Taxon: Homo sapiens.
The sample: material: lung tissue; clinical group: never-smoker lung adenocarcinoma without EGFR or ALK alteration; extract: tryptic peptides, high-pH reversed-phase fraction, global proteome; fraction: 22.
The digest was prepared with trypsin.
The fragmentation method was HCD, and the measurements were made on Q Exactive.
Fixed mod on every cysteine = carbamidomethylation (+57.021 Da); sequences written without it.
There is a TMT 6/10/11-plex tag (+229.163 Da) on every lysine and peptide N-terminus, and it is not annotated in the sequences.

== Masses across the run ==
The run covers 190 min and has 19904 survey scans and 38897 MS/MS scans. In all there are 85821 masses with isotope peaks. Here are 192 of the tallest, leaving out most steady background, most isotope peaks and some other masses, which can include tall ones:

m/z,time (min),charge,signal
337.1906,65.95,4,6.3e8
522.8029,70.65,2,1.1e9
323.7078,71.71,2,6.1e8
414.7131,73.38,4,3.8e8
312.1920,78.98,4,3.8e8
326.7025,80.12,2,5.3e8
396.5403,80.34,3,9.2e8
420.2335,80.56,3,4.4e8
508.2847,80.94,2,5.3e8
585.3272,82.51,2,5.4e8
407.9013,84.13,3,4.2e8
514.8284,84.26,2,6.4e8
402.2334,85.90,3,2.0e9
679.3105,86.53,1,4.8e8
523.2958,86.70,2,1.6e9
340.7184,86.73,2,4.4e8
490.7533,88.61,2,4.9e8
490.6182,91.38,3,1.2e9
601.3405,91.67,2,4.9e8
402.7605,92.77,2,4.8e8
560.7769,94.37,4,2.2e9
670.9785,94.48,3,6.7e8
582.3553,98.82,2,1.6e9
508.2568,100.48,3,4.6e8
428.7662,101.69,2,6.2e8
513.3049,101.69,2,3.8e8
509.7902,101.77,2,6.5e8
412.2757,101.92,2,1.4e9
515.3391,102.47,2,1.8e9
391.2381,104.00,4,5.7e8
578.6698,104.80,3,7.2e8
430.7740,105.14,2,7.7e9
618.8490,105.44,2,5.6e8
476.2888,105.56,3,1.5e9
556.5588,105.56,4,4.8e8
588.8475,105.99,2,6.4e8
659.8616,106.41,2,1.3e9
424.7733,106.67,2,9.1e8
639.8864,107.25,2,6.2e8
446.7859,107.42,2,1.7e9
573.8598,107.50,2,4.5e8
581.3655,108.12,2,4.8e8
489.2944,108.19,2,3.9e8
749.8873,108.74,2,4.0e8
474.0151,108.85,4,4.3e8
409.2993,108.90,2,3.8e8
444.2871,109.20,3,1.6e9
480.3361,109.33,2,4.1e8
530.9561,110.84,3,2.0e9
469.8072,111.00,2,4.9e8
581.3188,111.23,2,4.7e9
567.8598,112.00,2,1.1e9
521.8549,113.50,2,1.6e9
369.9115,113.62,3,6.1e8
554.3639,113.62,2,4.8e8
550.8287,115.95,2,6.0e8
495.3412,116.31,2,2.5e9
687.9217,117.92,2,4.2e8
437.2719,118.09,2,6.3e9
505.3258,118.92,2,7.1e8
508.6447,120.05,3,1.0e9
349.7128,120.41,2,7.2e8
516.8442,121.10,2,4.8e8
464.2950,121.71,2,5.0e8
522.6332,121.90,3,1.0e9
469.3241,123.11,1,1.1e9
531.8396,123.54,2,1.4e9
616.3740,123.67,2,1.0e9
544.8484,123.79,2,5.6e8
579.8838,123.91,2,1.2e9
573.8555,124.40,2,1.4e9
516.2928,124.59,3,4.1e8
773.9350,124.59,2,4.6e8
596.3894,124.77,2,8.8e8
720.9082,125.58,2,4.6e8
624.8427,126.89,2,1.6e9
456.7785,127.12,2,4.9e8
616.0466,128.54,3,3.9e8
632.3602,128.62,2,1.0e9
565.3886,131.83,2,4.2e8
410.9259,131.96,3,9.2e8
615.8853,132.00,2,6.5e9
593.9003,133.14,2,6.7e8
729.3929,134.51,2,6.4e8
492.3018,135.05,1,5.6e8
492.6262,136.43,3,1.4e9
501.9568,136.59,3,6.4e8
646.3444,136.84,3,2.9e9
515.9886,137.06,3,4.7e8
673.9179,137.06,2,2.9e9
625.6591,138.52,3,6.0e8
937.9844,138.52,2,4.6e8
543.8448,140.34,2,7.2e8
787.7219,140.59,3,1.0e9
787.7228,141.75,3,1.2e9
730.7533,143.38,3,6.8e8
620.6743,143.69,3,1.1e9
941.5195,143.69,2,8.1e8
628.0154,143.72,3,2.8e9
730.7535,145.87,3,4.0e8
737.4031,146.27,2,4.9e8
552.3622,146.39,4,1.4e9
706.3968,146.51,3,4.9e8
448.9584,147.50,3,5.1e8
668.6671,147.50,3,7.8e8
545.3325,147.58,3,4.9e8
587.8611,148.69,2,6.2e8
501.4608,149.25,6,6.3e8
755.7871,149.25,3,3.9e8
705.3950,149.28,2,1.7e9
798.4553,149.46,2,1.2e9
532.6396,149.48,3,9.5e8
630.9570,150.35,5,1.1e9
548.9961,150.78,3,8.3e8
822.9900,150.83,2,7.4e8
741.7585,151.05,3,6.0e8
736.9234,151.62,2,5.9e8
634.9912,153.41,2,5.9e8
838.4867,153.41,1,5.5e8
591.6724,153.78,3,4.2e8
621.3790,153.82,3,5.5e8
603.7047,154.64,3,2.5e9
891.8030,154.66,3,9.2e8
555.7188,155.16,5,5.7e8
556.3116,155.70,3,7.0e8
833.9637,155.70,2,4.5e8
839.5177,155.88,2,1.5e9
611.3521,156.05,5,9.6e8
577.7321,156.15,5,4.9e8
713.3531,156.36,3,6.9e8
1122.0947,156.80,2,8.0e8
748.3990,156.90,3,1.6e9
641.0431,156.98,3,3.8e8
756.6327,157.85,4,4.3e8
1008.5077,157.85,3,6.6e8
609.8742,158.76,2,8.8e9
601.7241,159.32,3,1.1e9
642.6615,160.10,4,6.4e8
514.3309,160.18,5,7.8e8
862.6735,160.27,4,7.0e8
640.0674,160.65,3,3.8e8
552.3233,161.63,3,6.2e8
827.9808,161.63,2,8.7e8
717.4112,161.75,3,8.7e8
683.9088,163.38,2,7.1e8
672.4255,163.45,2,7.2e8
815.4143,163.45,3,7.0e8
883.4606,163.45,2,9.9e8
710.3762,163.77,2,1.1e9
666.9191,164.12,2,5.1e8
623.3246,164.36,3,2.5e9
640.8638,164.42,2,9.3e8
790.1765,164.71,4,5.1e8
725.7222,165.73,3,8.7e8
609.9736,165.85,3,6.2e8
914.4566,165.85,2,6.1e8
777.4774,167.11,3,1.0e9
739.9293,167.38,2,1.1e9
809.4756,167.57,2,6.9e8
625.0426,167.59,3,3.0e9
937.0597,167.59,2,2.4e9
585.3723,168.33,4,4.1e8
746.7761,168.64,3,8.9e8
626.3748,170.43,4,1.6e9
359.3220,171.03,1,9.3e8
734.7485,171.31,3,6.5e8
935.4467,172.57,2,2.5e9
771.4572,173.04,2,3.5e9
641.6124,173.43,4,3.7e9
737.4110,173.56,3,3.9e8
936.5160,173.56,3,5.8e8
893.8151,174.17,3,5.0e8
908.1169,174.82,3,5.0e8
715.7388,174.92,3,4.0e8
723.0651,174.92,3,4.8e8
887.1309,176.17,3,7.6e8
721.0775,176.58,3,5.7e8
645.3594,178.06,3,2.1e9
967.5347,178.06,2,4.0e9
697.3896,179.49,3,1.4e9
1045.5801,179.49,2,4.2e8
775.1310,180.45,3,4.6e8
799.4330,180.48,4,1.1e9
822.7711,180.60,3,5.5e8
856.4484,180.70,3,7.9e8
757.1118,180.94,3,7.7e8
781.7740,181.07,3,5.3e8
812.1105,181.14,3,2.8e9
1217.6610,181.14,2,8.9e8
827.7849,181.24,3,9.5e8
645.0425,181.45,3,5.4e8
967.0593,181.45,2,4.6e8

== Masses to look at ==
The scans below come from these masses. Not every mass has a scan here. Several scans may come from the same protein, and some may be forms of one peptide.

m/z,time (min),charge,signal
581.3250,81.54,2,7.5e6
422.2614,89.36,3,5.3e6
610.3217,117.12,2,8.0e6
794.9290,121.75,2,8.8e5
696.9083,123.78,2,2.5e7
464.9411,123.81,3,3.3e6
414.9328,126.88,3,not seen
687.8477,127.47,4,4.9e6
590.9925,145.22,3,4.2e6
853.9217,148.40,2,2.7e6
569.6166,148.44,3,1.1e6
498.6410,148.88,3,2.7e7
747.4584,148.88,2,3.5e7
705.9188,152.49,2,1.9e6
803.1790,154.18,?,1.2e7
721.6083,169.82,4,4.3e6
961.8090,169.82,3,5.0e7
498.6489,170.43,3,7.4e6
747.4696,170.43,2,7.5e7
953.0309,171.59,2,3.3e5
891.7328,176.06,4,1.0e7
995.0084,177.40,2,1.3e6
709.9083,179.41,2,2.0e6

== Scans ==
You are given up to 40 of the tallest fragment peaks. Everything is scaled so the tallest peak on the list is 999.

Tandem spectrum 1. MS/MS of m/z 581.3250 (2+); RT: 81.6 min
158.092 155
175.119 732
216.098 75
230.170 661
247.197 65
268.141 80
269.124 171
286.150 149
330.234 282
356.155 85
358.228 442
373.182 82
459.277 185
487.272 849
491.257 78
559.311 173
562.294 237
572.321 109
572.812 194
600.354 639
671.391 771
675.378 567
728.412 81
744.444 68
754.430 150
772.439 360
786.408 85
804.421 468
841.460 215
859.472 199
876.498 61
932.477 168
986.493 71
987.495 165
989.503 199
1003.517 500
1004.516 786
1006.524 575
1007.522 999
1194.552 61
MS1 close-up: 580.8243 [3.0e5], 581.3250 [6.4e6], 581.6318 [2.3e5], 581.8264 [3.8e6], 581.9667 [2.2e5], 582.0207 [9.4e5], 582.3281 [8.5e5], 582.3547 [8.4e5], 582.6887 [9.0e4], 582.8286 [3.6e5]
Fragment assignments: 487.272 is b2, 671.391 is b4, 175.119 is y1, 230.170 is intact tag, 600.354 is b3, 675.378 is y6, 804.421 is y7, 358.228 is b1, 772.439 is b5, 330.234 is a1, 562.294 is y5, 841.460 is b6-H2O, 859.472 is b6, 572.812 is parent-NH3^2, 459.277 is a2, 158.092 is y1-NH3, 754.430 is b5-H2O, 286.150 is y2-NH3, 572.321 is parent-H2O^2, 786.408 is y7-H2O, 373.182 is y3-NH3, 491.257 is y4, 216.098 is int SQ, 744.444 is a5
Peptide: QELATSQR
Probability correct: 0.99

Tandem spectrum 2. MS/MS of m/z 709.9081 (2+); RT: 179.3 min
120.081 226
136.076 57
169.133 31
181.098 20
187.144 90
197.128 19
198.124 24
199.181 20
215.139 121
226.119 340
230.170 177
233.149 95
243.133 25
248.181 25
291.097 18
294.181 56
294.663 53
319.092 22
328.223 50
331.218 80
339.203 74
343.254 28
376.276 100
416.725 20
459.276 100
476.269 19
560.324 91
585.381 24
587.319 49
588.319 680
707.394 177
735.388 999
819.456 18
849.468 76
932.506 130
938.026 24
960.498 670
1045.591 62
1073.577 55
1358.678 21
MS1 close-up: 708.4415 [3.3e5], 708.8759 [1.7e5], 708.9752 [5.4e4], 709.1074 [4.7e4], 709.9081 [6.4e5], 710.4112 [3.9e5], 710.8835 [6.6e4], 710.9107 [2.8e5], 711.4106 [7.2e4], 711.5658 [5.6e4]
Fragment assignments: 735.388 is b4, 588.319 is b3, 960.498 is b6, 226.119 is int PQ, 120.081 is imm(F), 707.394 is a4, 230.170 is intact tag, 932.506 is a6, 215.139 is y2-H2O, 459.276 is b2, 233.149 is y2, 560.324 is a3, 331.218 is b1, 339.203 is int PQI, 1045.591 is a7, 1073.577 is b7, 328.223 is y3-H2O, 198.124 is int PQ-CO
Peptide: TQEFPQILTL
Probability correct: 0.99

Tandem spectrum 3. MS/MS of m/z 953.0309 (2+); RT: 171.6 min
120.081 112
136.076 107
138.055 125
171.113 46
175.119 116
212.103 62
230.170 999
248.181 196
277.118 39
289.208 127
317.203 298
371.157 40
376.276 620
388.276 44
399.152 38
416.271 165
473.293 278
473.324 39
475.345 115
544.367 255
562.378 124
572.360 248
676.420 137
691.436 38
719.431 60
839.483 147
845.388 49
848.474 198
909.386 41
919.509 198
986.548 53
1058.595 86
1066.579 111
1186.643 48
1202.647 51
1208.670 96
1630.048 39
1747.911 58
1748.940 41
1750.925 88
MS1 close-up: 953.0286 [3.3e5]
Fragment assignments: 230.170 is intact tag, 376.276 is y1, 317.203 is b1, 473.293 is b3, 544.367 is y3-H2O, 572.360 is b4, 919.509 is b7, 848.474 is b6, 416.271 is b2, 839.483 is y5, 676.420 is y4, 289.208 is a1, 562.378 is y3, 475.345 is y2, 120.081 is imm(F), 1066.579 is b8, 136.076 is imm(Y), 719.431 is b5, 986.548 is y6, 1186.643 is y8, 388.276 is a2, 277.118 is int FE, 691.436 is a5
Peptide: SVGVFEAFYNSVK
Probability correct: 0.99

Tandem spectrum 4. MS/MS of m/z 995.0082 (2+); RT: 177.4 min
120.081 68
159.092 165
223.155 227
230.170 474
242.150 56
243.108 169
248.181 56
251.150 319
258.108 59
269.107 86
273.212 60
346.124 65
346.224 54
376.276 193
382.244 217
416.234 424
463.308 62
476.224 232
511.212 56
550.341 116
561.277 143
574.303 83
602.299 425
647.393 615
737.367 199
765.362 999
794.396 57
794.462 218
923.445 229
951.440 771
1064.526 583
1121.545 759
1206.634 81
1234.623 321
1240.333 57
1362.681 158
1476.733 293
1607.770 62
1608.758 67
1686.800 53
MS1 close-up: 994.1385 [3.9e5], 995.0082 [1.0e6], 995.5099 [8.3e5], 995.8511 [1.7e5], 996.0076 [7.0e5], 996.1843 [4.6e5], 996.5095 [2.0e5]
Fragment assignments: 765.362 is b5, 951.440 is b6, 1121.545 is b8, 1064.526 is b7, 230.170 is intact tag, 602.299 is b4, 416.234 is b2, 1234.623 is b9, 251.150 is int HL, 1476.733 is b11, 923.445 is a6, 223.155 is int HL-CO, 382.244 is y3, 737.367 is a5, 243.108 is int QN, 159.092 is imm(W), 1362.681 is b10, 269.107 is int MH, 574.303 is a4, 1206.634 is a9, 1607.770 is b12, 273.212 is a1, 242.150 is int LQ
Peptide: ADGEYWLGLQNMHLL
Probability correct: 0.99

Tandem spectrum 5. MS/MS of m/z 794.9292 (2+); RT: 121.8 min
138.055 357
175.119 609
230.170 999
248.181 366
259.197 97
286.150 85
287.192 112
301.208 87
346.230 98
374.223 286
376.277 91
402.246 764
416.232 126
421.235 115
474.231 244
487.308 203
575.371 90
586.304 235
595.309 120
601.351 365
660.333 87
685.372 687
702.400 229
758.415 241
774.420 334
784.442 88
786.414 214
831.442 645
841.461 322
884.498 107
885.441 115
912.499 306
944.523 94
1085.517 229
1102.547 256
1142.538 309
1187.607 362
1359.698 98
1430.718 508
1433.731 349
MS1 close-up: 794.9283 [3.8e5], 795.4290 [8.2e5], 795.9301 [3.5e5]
Fragment assignments: 230.170 is intact tag, 402.246 is y3, 685.372 is b5-NH3, 831.442 is b6, 175.119 is y1, 601.351 is b4, 1187.607 is b9, 374.223 is b2, 1102.547 is y9, 758.415 is y6, 1085.517 is y9-NH3, 702.400 is b5, 786.414 is parent-NH3^2, 487.308 is b3, 287.192 is b1, 346.230 is a2, 259.197 is a1, 944.523 is b7, 286.150 is y2-NH3
Peptide: GSINTELQDVQR
Probability correct: 0.99

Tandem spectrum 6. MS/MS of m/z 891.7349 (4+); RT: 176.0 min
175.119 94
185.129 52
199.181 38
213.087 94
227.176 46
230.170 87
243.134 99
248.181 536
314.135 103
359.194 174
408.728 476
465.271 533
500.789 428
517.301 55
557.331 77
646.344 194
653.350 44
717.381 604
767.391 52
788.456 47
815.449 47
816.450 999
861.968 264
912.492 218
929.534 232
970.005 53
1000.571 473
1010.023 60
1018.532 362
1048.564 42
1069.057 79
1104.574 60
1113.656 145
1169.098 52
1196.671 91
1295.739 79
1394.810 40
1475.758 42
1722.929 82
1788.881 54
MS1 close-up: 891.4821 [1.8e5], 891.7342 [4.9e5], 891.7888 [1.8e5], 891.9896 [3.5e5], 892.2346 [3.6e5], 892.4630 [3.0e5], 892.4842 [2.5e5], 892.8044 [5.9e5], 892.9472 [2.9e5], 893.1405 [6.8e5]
Fragment assignments: 816.450 is b5, 929.534 is b6, 646.344 is b3, 359.194 is int ISAS, 175.119 is y1, 230.170 is intact tag, 517.301 is b2, 788.456 is a5
Peptide: WTEGLISASKAVGWGATVM(+15.99)VDAADLVVQGR picked at isotope +2
Probability correct: 0.55
Lower-ranked matches: none of these, probability 0.45

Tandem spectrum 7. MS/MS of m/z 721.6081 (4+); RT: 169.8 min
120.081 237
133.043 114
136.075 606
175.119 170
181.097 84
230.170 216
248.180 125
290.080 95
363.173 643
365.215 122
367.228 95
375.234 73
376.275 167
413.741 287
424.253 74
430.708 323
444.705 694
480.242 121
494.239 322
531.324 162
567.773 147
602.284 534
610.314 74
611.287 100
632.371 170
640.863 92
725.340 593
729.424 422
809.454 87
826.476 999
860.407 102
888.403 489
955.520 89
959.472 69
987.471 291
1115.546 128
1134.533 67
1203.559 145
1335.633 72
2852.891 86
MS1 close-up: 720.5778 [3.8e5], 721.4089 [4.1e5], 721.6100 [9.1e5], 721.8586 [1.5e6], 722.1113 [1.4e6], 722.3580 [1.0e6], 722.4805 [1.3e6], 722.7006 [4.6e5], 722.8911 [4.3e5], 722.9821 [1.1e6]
Fragment assignments: 826.476 is y8, 444.705 is b6^2, 363.173 is b5^2, 136.075 is imm(Y), 725.340 is b5, 602.284 is b9-H2O^2, 888.403 is b6, 729.424 is y7, 494.239 is b7^2, 987.471 is b7, 413.741 is y8^2, 120.081 is imm(F), 230.170 is intact tag, 175.119 is y1, 632.371 is y6, 531.324 is y5, 567.773 is b8^2, 1203.559 is b9-H2O, 1115.546 is y10, 365.215 is y7^2, 133.043 is imm(C(cam)), 860.407 is a6, 611.287 is b9^2, 367.228 is b1, 290.080 is int CE, 955.520 is y9, 809.454 is y8-NH3, 424.253 is b2, 610.314 is b4, 375.234 is y3, 1335.633 is y12, 959.472 is a7, 1134.533 is b8
Peptide: HGGEDYVFSLLTGYCEPPTGVSLR
Probability correct: 0.99

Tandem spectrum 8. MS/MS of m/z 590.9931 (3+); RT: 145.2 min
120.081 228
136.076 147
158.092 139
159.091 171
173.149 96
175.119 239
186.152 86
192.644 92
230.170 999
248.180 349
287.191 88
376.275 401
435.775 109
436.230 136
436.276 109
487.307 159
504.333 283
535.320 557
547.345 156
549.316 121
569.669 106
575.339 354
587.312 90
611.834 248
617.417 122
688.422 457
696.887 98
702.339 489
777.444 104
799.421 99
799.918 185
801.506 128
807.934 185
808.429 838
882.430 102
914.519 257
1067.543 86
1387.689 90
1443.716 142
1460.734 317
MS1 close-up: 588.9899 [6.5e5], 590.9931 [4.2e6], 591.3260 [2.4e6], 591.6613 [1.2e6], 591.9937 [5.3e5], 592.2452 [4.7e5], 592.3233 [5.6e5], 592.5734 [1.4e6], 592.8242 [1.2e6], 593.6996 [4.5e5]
Fragment assignments: 230.170 is intact tag, 535.320 is y7^2, 702.339 is b4, 611.834 is b6^2, 175.119 is y1, 120.081 is imm(F), 159.091 is imm(W), 136.076 is imm(Y), 158.092 is y1-NH3, 436.230 is y4, 549.316 is y5, 696.887 is b8^2, 587.312 is b3, 287.191 is b1
Peptide: GWNDYKLGFGR
Probability correct: 0.99

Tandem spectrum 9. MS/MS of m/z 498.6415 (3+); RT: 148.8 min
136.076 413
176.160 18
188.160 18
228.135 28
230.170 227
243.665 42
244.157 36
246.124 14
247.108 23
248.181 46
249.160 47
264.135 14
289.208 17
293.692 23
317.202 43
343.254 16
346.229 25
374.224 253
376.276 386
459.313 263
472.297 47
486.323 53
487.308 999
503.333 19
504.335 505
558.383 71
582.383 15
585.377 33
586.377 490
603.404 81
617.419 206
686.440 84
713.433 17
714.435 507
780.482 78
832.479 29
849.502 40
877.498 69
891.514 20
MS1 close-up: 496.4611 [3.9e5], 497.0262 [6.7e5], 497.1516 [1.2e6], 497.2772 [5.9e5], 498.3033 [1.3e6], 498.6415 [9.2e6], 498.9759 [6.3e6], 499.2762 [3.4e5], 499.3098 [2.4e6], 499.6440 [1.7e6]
Fragment assignments: 487.308 is b3, 714.435 is b5, 504.335 is y2, 586.377 is b4, 136.076 is imm(Y), 376.276 is y1, 459.313 is a3, 374.224 is b2, 230.170 is intact tag, 617.419 is y3, 686.440 is a5, 780.482 is y4, 558.383 is a4, 877.498 is b6, 486.323 is y2-H2O, 317.202 is b1, 849.502 is a6, 244.157 is y2-NH3^2, 228.135 is int VQ, 346.229 is a2, 891.514 is y5-NH3, 289.208 is a1
Peptide: SGIVQYLQK
Probability correct: 0.99

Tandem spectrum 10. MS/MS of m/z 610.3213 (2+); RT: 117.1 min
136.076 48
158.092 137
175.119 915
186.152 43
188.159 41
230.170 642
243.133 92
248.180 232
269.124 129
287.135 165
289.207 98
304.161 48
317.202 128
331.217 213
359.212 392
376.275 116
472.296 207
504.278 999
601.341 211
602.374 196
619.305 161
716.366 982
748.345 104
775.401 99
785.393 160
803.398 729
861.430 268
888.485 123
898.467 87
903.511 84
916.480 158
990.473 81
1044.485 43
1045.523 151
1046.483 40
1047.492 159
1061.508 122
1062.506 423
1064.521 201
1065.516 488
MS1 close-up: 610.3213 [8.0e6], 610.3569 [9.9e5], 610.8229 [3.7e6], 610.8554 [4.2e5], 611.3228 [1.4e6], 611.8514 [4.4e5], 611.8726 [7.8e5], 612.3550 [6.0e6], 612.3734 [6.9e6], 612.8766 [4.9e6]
Fragment assignments: 504.278 is y4, 716.366 is b4, 175.119 is y1, 803.398 is b5, 230.170 is intact tag, 359.212 is b1, 861.430 is y7, 331.217 is a1, 601.341 is b3, 472.296 is b2, 287.135 is y2-NH3, 619.305 is y5, 785.393 is b5-H2O, 916.480 is b6, 1045.523 is b7, 158.092 is y1-NH3, 888.485 is a6, 748.345 is y6, 775.401 is a5, 243.133 is int LE, 898.467 is b6-H2O, 304.161 is y2
Peptide: ELEDSLER
Probability correct: 0.99

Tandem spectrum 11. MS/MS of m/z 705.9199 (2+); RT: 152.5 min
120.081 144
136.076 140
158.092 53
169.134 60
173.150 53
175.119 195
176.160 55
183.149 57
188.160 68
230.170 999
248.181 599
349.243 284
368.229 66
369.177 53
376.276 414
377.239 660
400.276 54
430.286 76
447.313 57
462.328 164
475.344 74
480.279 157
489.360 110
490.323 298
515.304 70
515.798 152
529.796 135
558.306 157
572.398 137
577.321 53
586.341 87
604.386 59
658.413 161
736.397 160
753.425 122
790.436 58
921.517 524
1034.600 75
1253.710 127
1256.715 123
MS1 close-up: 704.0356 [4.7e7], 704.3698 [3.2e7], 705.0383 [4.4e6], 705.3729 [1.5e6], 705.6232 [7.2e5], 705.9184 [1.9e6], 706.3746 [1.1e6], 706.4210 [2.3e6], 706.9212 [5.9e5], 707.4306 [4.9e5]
Fragment assignments: 230.170 is intact tag, 377.239 is b1, 921.517 is y9, 490.323 is b2, 349.243 is a1, 175.119 is y1, 462.328 is a2, 658.413 is b4, 736.397 is y7-NH3, 120.081 is imm(F), 753.425 is y7, 1034.600 is y10, 368.229 is y3-NH3, 158.092 is y1-NH3, 369.177 is int PPSS
Peptide: FIPAPPSSPLR
Probability correct: 0.75
Lower-ranked matches: none of these, probability 0.25

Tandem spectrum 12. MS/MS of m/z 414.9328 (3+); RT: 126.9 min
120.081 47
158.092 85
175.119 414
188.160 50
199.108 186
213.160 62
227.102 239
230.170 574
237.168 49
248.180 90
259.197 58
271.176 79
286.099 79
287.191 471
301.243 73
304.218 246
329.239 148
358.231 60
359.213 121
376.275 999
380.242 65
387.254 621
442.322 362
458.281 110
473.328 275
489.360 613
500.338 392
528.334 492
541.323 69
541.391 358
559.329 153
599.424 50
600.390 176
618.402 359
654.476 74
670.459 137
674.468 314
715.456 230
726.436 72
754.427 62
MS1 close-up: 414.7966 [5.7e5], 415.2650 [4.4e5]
Fragment assignments: 376.275 is y1, 387.254 is a2, 489.360 is y2, 230.170 is intact tag, 528.334 is b3, 287.191 is b1, 500.338 is a3, 618.402 is y3, 227.102 is int PE, 715.456 is y4, 199.108 is int PE-CO, 600.390 is y3-H2O, 726.436 is a5, 754.427 is b5, 358.231 is y4^2, 259.197 is a1
Peptide: GQIPEIK
Probability correct: 0.85
Lower-ranked matches: none of these, probability 0.15

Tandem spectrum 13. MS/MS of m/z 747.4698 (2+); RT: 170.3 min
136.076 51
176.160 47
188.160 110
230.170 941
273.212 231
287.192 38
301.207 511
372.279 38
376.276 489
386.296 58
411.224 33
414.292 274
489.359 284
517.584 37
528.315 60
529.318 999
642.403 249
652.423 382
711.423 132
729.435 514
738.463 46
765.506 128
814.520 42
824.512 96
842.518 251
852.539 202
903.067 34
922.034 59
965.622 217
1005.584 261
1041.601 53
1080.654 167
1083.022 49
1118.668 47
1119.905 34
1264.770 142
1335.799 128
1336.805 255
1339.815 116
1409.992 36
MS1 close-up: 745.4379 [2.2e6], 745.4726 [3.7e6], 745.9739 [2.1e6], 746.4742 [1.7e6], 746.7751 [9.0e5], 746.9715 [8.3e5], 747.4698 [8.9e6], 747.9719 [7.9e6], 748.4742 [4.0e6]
Fragment assignments: 529.318 is b3, 230.170 is intact tag, 729.435 is b5, 301.207 is b1, 376.276 is y1, 652.423 is y3, 489.359 is y2, 414.292 is b2, 1005.584 is b7, 842.518 is b6, 642.403 is b4, 273.212 is a1, 965.622 is y6, 852.539 is y5, 1080.654 is y7, 711.423 is b5-H2O, 765.506 is y4, 824.512 is b6-H2O, 386.296 is a2, 136.076 is imm(Y), 1118.668 is b8, 738.463 is parent-H2O^2, 814.520 is a6
Peptide: ALDLSLYLK
Probability correct: 0.99

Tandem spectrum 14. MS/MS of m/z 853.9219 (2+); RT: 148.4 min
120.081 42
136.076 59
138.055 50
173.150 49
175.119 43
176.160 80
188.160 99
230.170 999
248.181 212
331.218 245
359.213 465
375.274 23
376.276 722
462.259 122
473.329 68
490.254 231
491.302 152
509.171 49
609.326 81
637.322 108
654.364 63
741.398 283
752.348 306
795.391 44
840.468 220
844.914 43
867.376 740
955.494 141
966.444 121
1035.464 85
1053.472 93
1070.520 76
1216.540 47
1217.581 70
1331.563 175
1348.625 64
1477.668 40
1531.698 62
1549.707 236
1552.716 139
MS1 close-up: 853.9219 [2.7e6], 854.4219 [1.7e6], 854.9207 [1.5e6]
Fragment assignments: 230.170 is intact tag, 867.376 is b5, 376.276 is y1, 359.213 is b1, 752.348 is b4, 741.398 is y4, 331.218 is a1, 490.254 is b2, 840.468 is y5, 1331.563 is b9, 491.302 is y2, 955.494 is y6, 462.259 is a2, 966.444 is b6, 637.322 is b3, 1053.472 is b7, 1035.464 is b7-H2O, 609.326 is a3, 1070.520 is y7, 1217.581 is y8, 1348.625 is y9, 654.364 is y3, 136.076 is imm(Y), 509.171 is int MFDD, 1216.540 is b8, 844.914 is parent-H2O^2, 120.081 is imm(F)
Peptide: EMFDDVSYDK
Probability correct: 0.99

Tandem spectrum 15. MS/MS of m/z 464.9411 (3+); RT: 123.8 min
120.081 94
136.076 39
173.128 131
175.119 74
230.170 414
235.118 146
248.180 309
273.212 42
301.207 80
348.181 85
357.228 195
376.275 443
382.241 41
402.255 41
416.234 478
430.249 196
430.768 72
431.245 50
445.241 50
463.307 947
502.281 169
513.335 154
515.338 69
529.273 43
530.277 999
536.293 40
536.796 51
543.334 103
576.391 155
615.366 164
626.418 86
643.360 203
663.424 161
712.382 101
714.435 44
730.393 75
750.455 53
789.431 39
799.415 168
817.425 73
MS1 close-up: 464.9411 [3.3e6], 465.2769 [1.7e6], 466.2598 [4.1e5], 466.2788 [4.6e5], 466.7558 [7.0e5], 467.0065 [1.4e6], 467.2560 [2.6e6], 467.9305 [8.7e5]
Fragment assignments: 530.277 is b3, 463.307 is y2, 416.234 is b2, 376.275 is y1, 230.170 is intact tag, 643.360 is b4, 502.281 is a3, 799.415 is b6-H2O, 615.366 is a4, 663.424 is y4, 576.391 is y3, 712.382 is b5-H2O, 301.207 is b1, 730.393 is b5, 817.425 is b6, 750.455 is y5, 273.212 is a1, 789.431 is a6
Peptide: AN(+0.98)NLSSLSK
Probability correct: 0.98

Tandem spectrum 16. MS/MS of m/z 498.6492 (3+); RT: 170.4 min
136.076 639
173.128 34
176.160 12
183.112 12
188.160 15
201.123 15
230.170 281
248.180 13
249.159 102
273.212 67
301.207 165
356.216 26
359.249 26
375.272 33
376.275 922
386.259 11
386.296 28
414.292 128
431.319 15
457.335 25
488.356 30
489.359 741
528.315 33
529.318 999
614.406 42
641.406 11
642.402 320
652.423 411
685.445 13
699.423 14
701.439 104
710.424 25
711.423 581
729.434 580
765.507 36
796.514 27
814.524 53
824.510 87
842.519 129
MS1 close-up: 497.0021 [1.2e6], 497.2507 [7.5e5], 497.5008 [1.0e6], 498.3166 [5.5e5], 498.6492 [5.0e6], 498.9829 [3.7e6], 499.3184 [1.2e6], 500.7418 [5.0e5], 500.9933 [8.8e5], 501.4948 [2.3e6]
The same neutral mass as scan 13, at another charge and at about the same time. The peaks in common include scan 13's b3, b4, b5, b6, y1, y2, y3 and y4.
Fragment assignments: 529.318 is b3, 376.275 is y1, 489.359 is y2, 136.076 is imm(Y), 711.423 is b5-H2O, 729.434 is b5, 652.423 is y3, 642.402 is b4, 230.170 is intact tag, 301.207 is b1, 842.519 is b6, 414.292 is b2, 701.439 is a5, 824.510 is b6-H2O, 273.212 is a1, 814.524 is a6, 614.406 is a4, 765.507 is y4, 173.128 is int LS-CO, 386.296 is a2, 359.249 is y1-NH3, 201.123 is int LS, 183.112 is int LS-H2O
Peptide: ALDLSLYLK
Probability correct: 0.99

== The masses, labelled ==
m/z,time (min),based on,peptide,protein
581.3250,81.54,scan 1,QELATSQR,HIP1
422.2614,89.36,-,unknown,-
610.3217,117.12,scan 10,ELEDSLER,HIP1
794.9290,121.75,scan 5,GSINTELQDVQR,SEC22B
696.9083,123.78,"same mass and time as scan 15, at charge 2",AN(+0.98)NLSSLSK,SEC22B
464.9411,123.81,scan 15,AN(+0.98)NLSSLSK,SEC22B
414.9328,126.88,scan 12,GQIPEIK,VBP1
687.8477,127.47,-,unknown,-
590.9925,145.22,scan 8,GWNDYKLGFGR,MFAP4
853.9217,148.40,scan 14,EMFDDVSYDK,ERAP1
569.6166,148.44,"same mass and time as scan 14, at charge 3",EMFDDVSYDK,ERAP1
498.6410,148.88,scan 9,SGIVQYLQK,ERAP1
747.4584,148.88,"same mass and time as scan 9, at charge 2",SGIVQYLQK,ERAP1
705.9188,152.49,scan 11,FIPAPPSSPLR (uncertain),"CNOT10, if the peptide is right"
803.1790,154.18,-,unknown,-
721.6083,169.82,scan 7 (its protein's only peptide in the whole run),HGGEDYVFSLLTGYCEPPTGVSLR,CYC1 (rests on one peptide)
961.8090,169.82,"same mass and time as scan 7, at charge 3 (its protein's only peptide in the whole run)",HGGEDYVFSLLTGYCEPPTGVSLR,CYC1 (rests on one peptide)
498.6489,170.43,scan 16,ALDLSLYLK,ERAP1
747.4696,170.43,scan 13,ALDLSLYLK,ERAP1
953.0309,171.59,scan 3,SVGVFEAFYNSVK,VPS26C
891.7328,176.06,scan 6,WTEGLISASKAVGWGATVM(+15.99)VDAADLVVQGR picked at isotope +2 (uncertain),"HIP1, if the peptide is right"
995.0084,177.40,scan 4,ADGEYWLGLQNMHLL,MFAP4
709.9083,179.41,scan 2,TQEFPQILTL,ERAP1

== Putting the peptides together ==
- Scans 1 and 10: 2 peptides of Huntingtin-interacting protein 1 (HIP1, O00291). These scans cover residues 512-519 and 540-547 of its 1037 residues. Scan 6 may belong here too.
- Scans 2, 9, 13, 14 and 16: 4 peptides of Endoplasmic reticulum aminopeptidase 1 (ERAP1, Q9NZ08). These scans cover residues 431-440, 459-467, 657-665 and 829-838 of its 941 residues.
- Scans 4 and 8: 2 peptides of Microfibril-associated glycoprotein 4 (MFAP4, P55083). These scans cover residues 95-120 of its 255 residues.
- Scans 5 and 15: 2 peptides of Vesicle-trafficking protein SEC22b (SEC22B, O75396). These scans cover residues 136-147 and 170-178 of its 215 residues.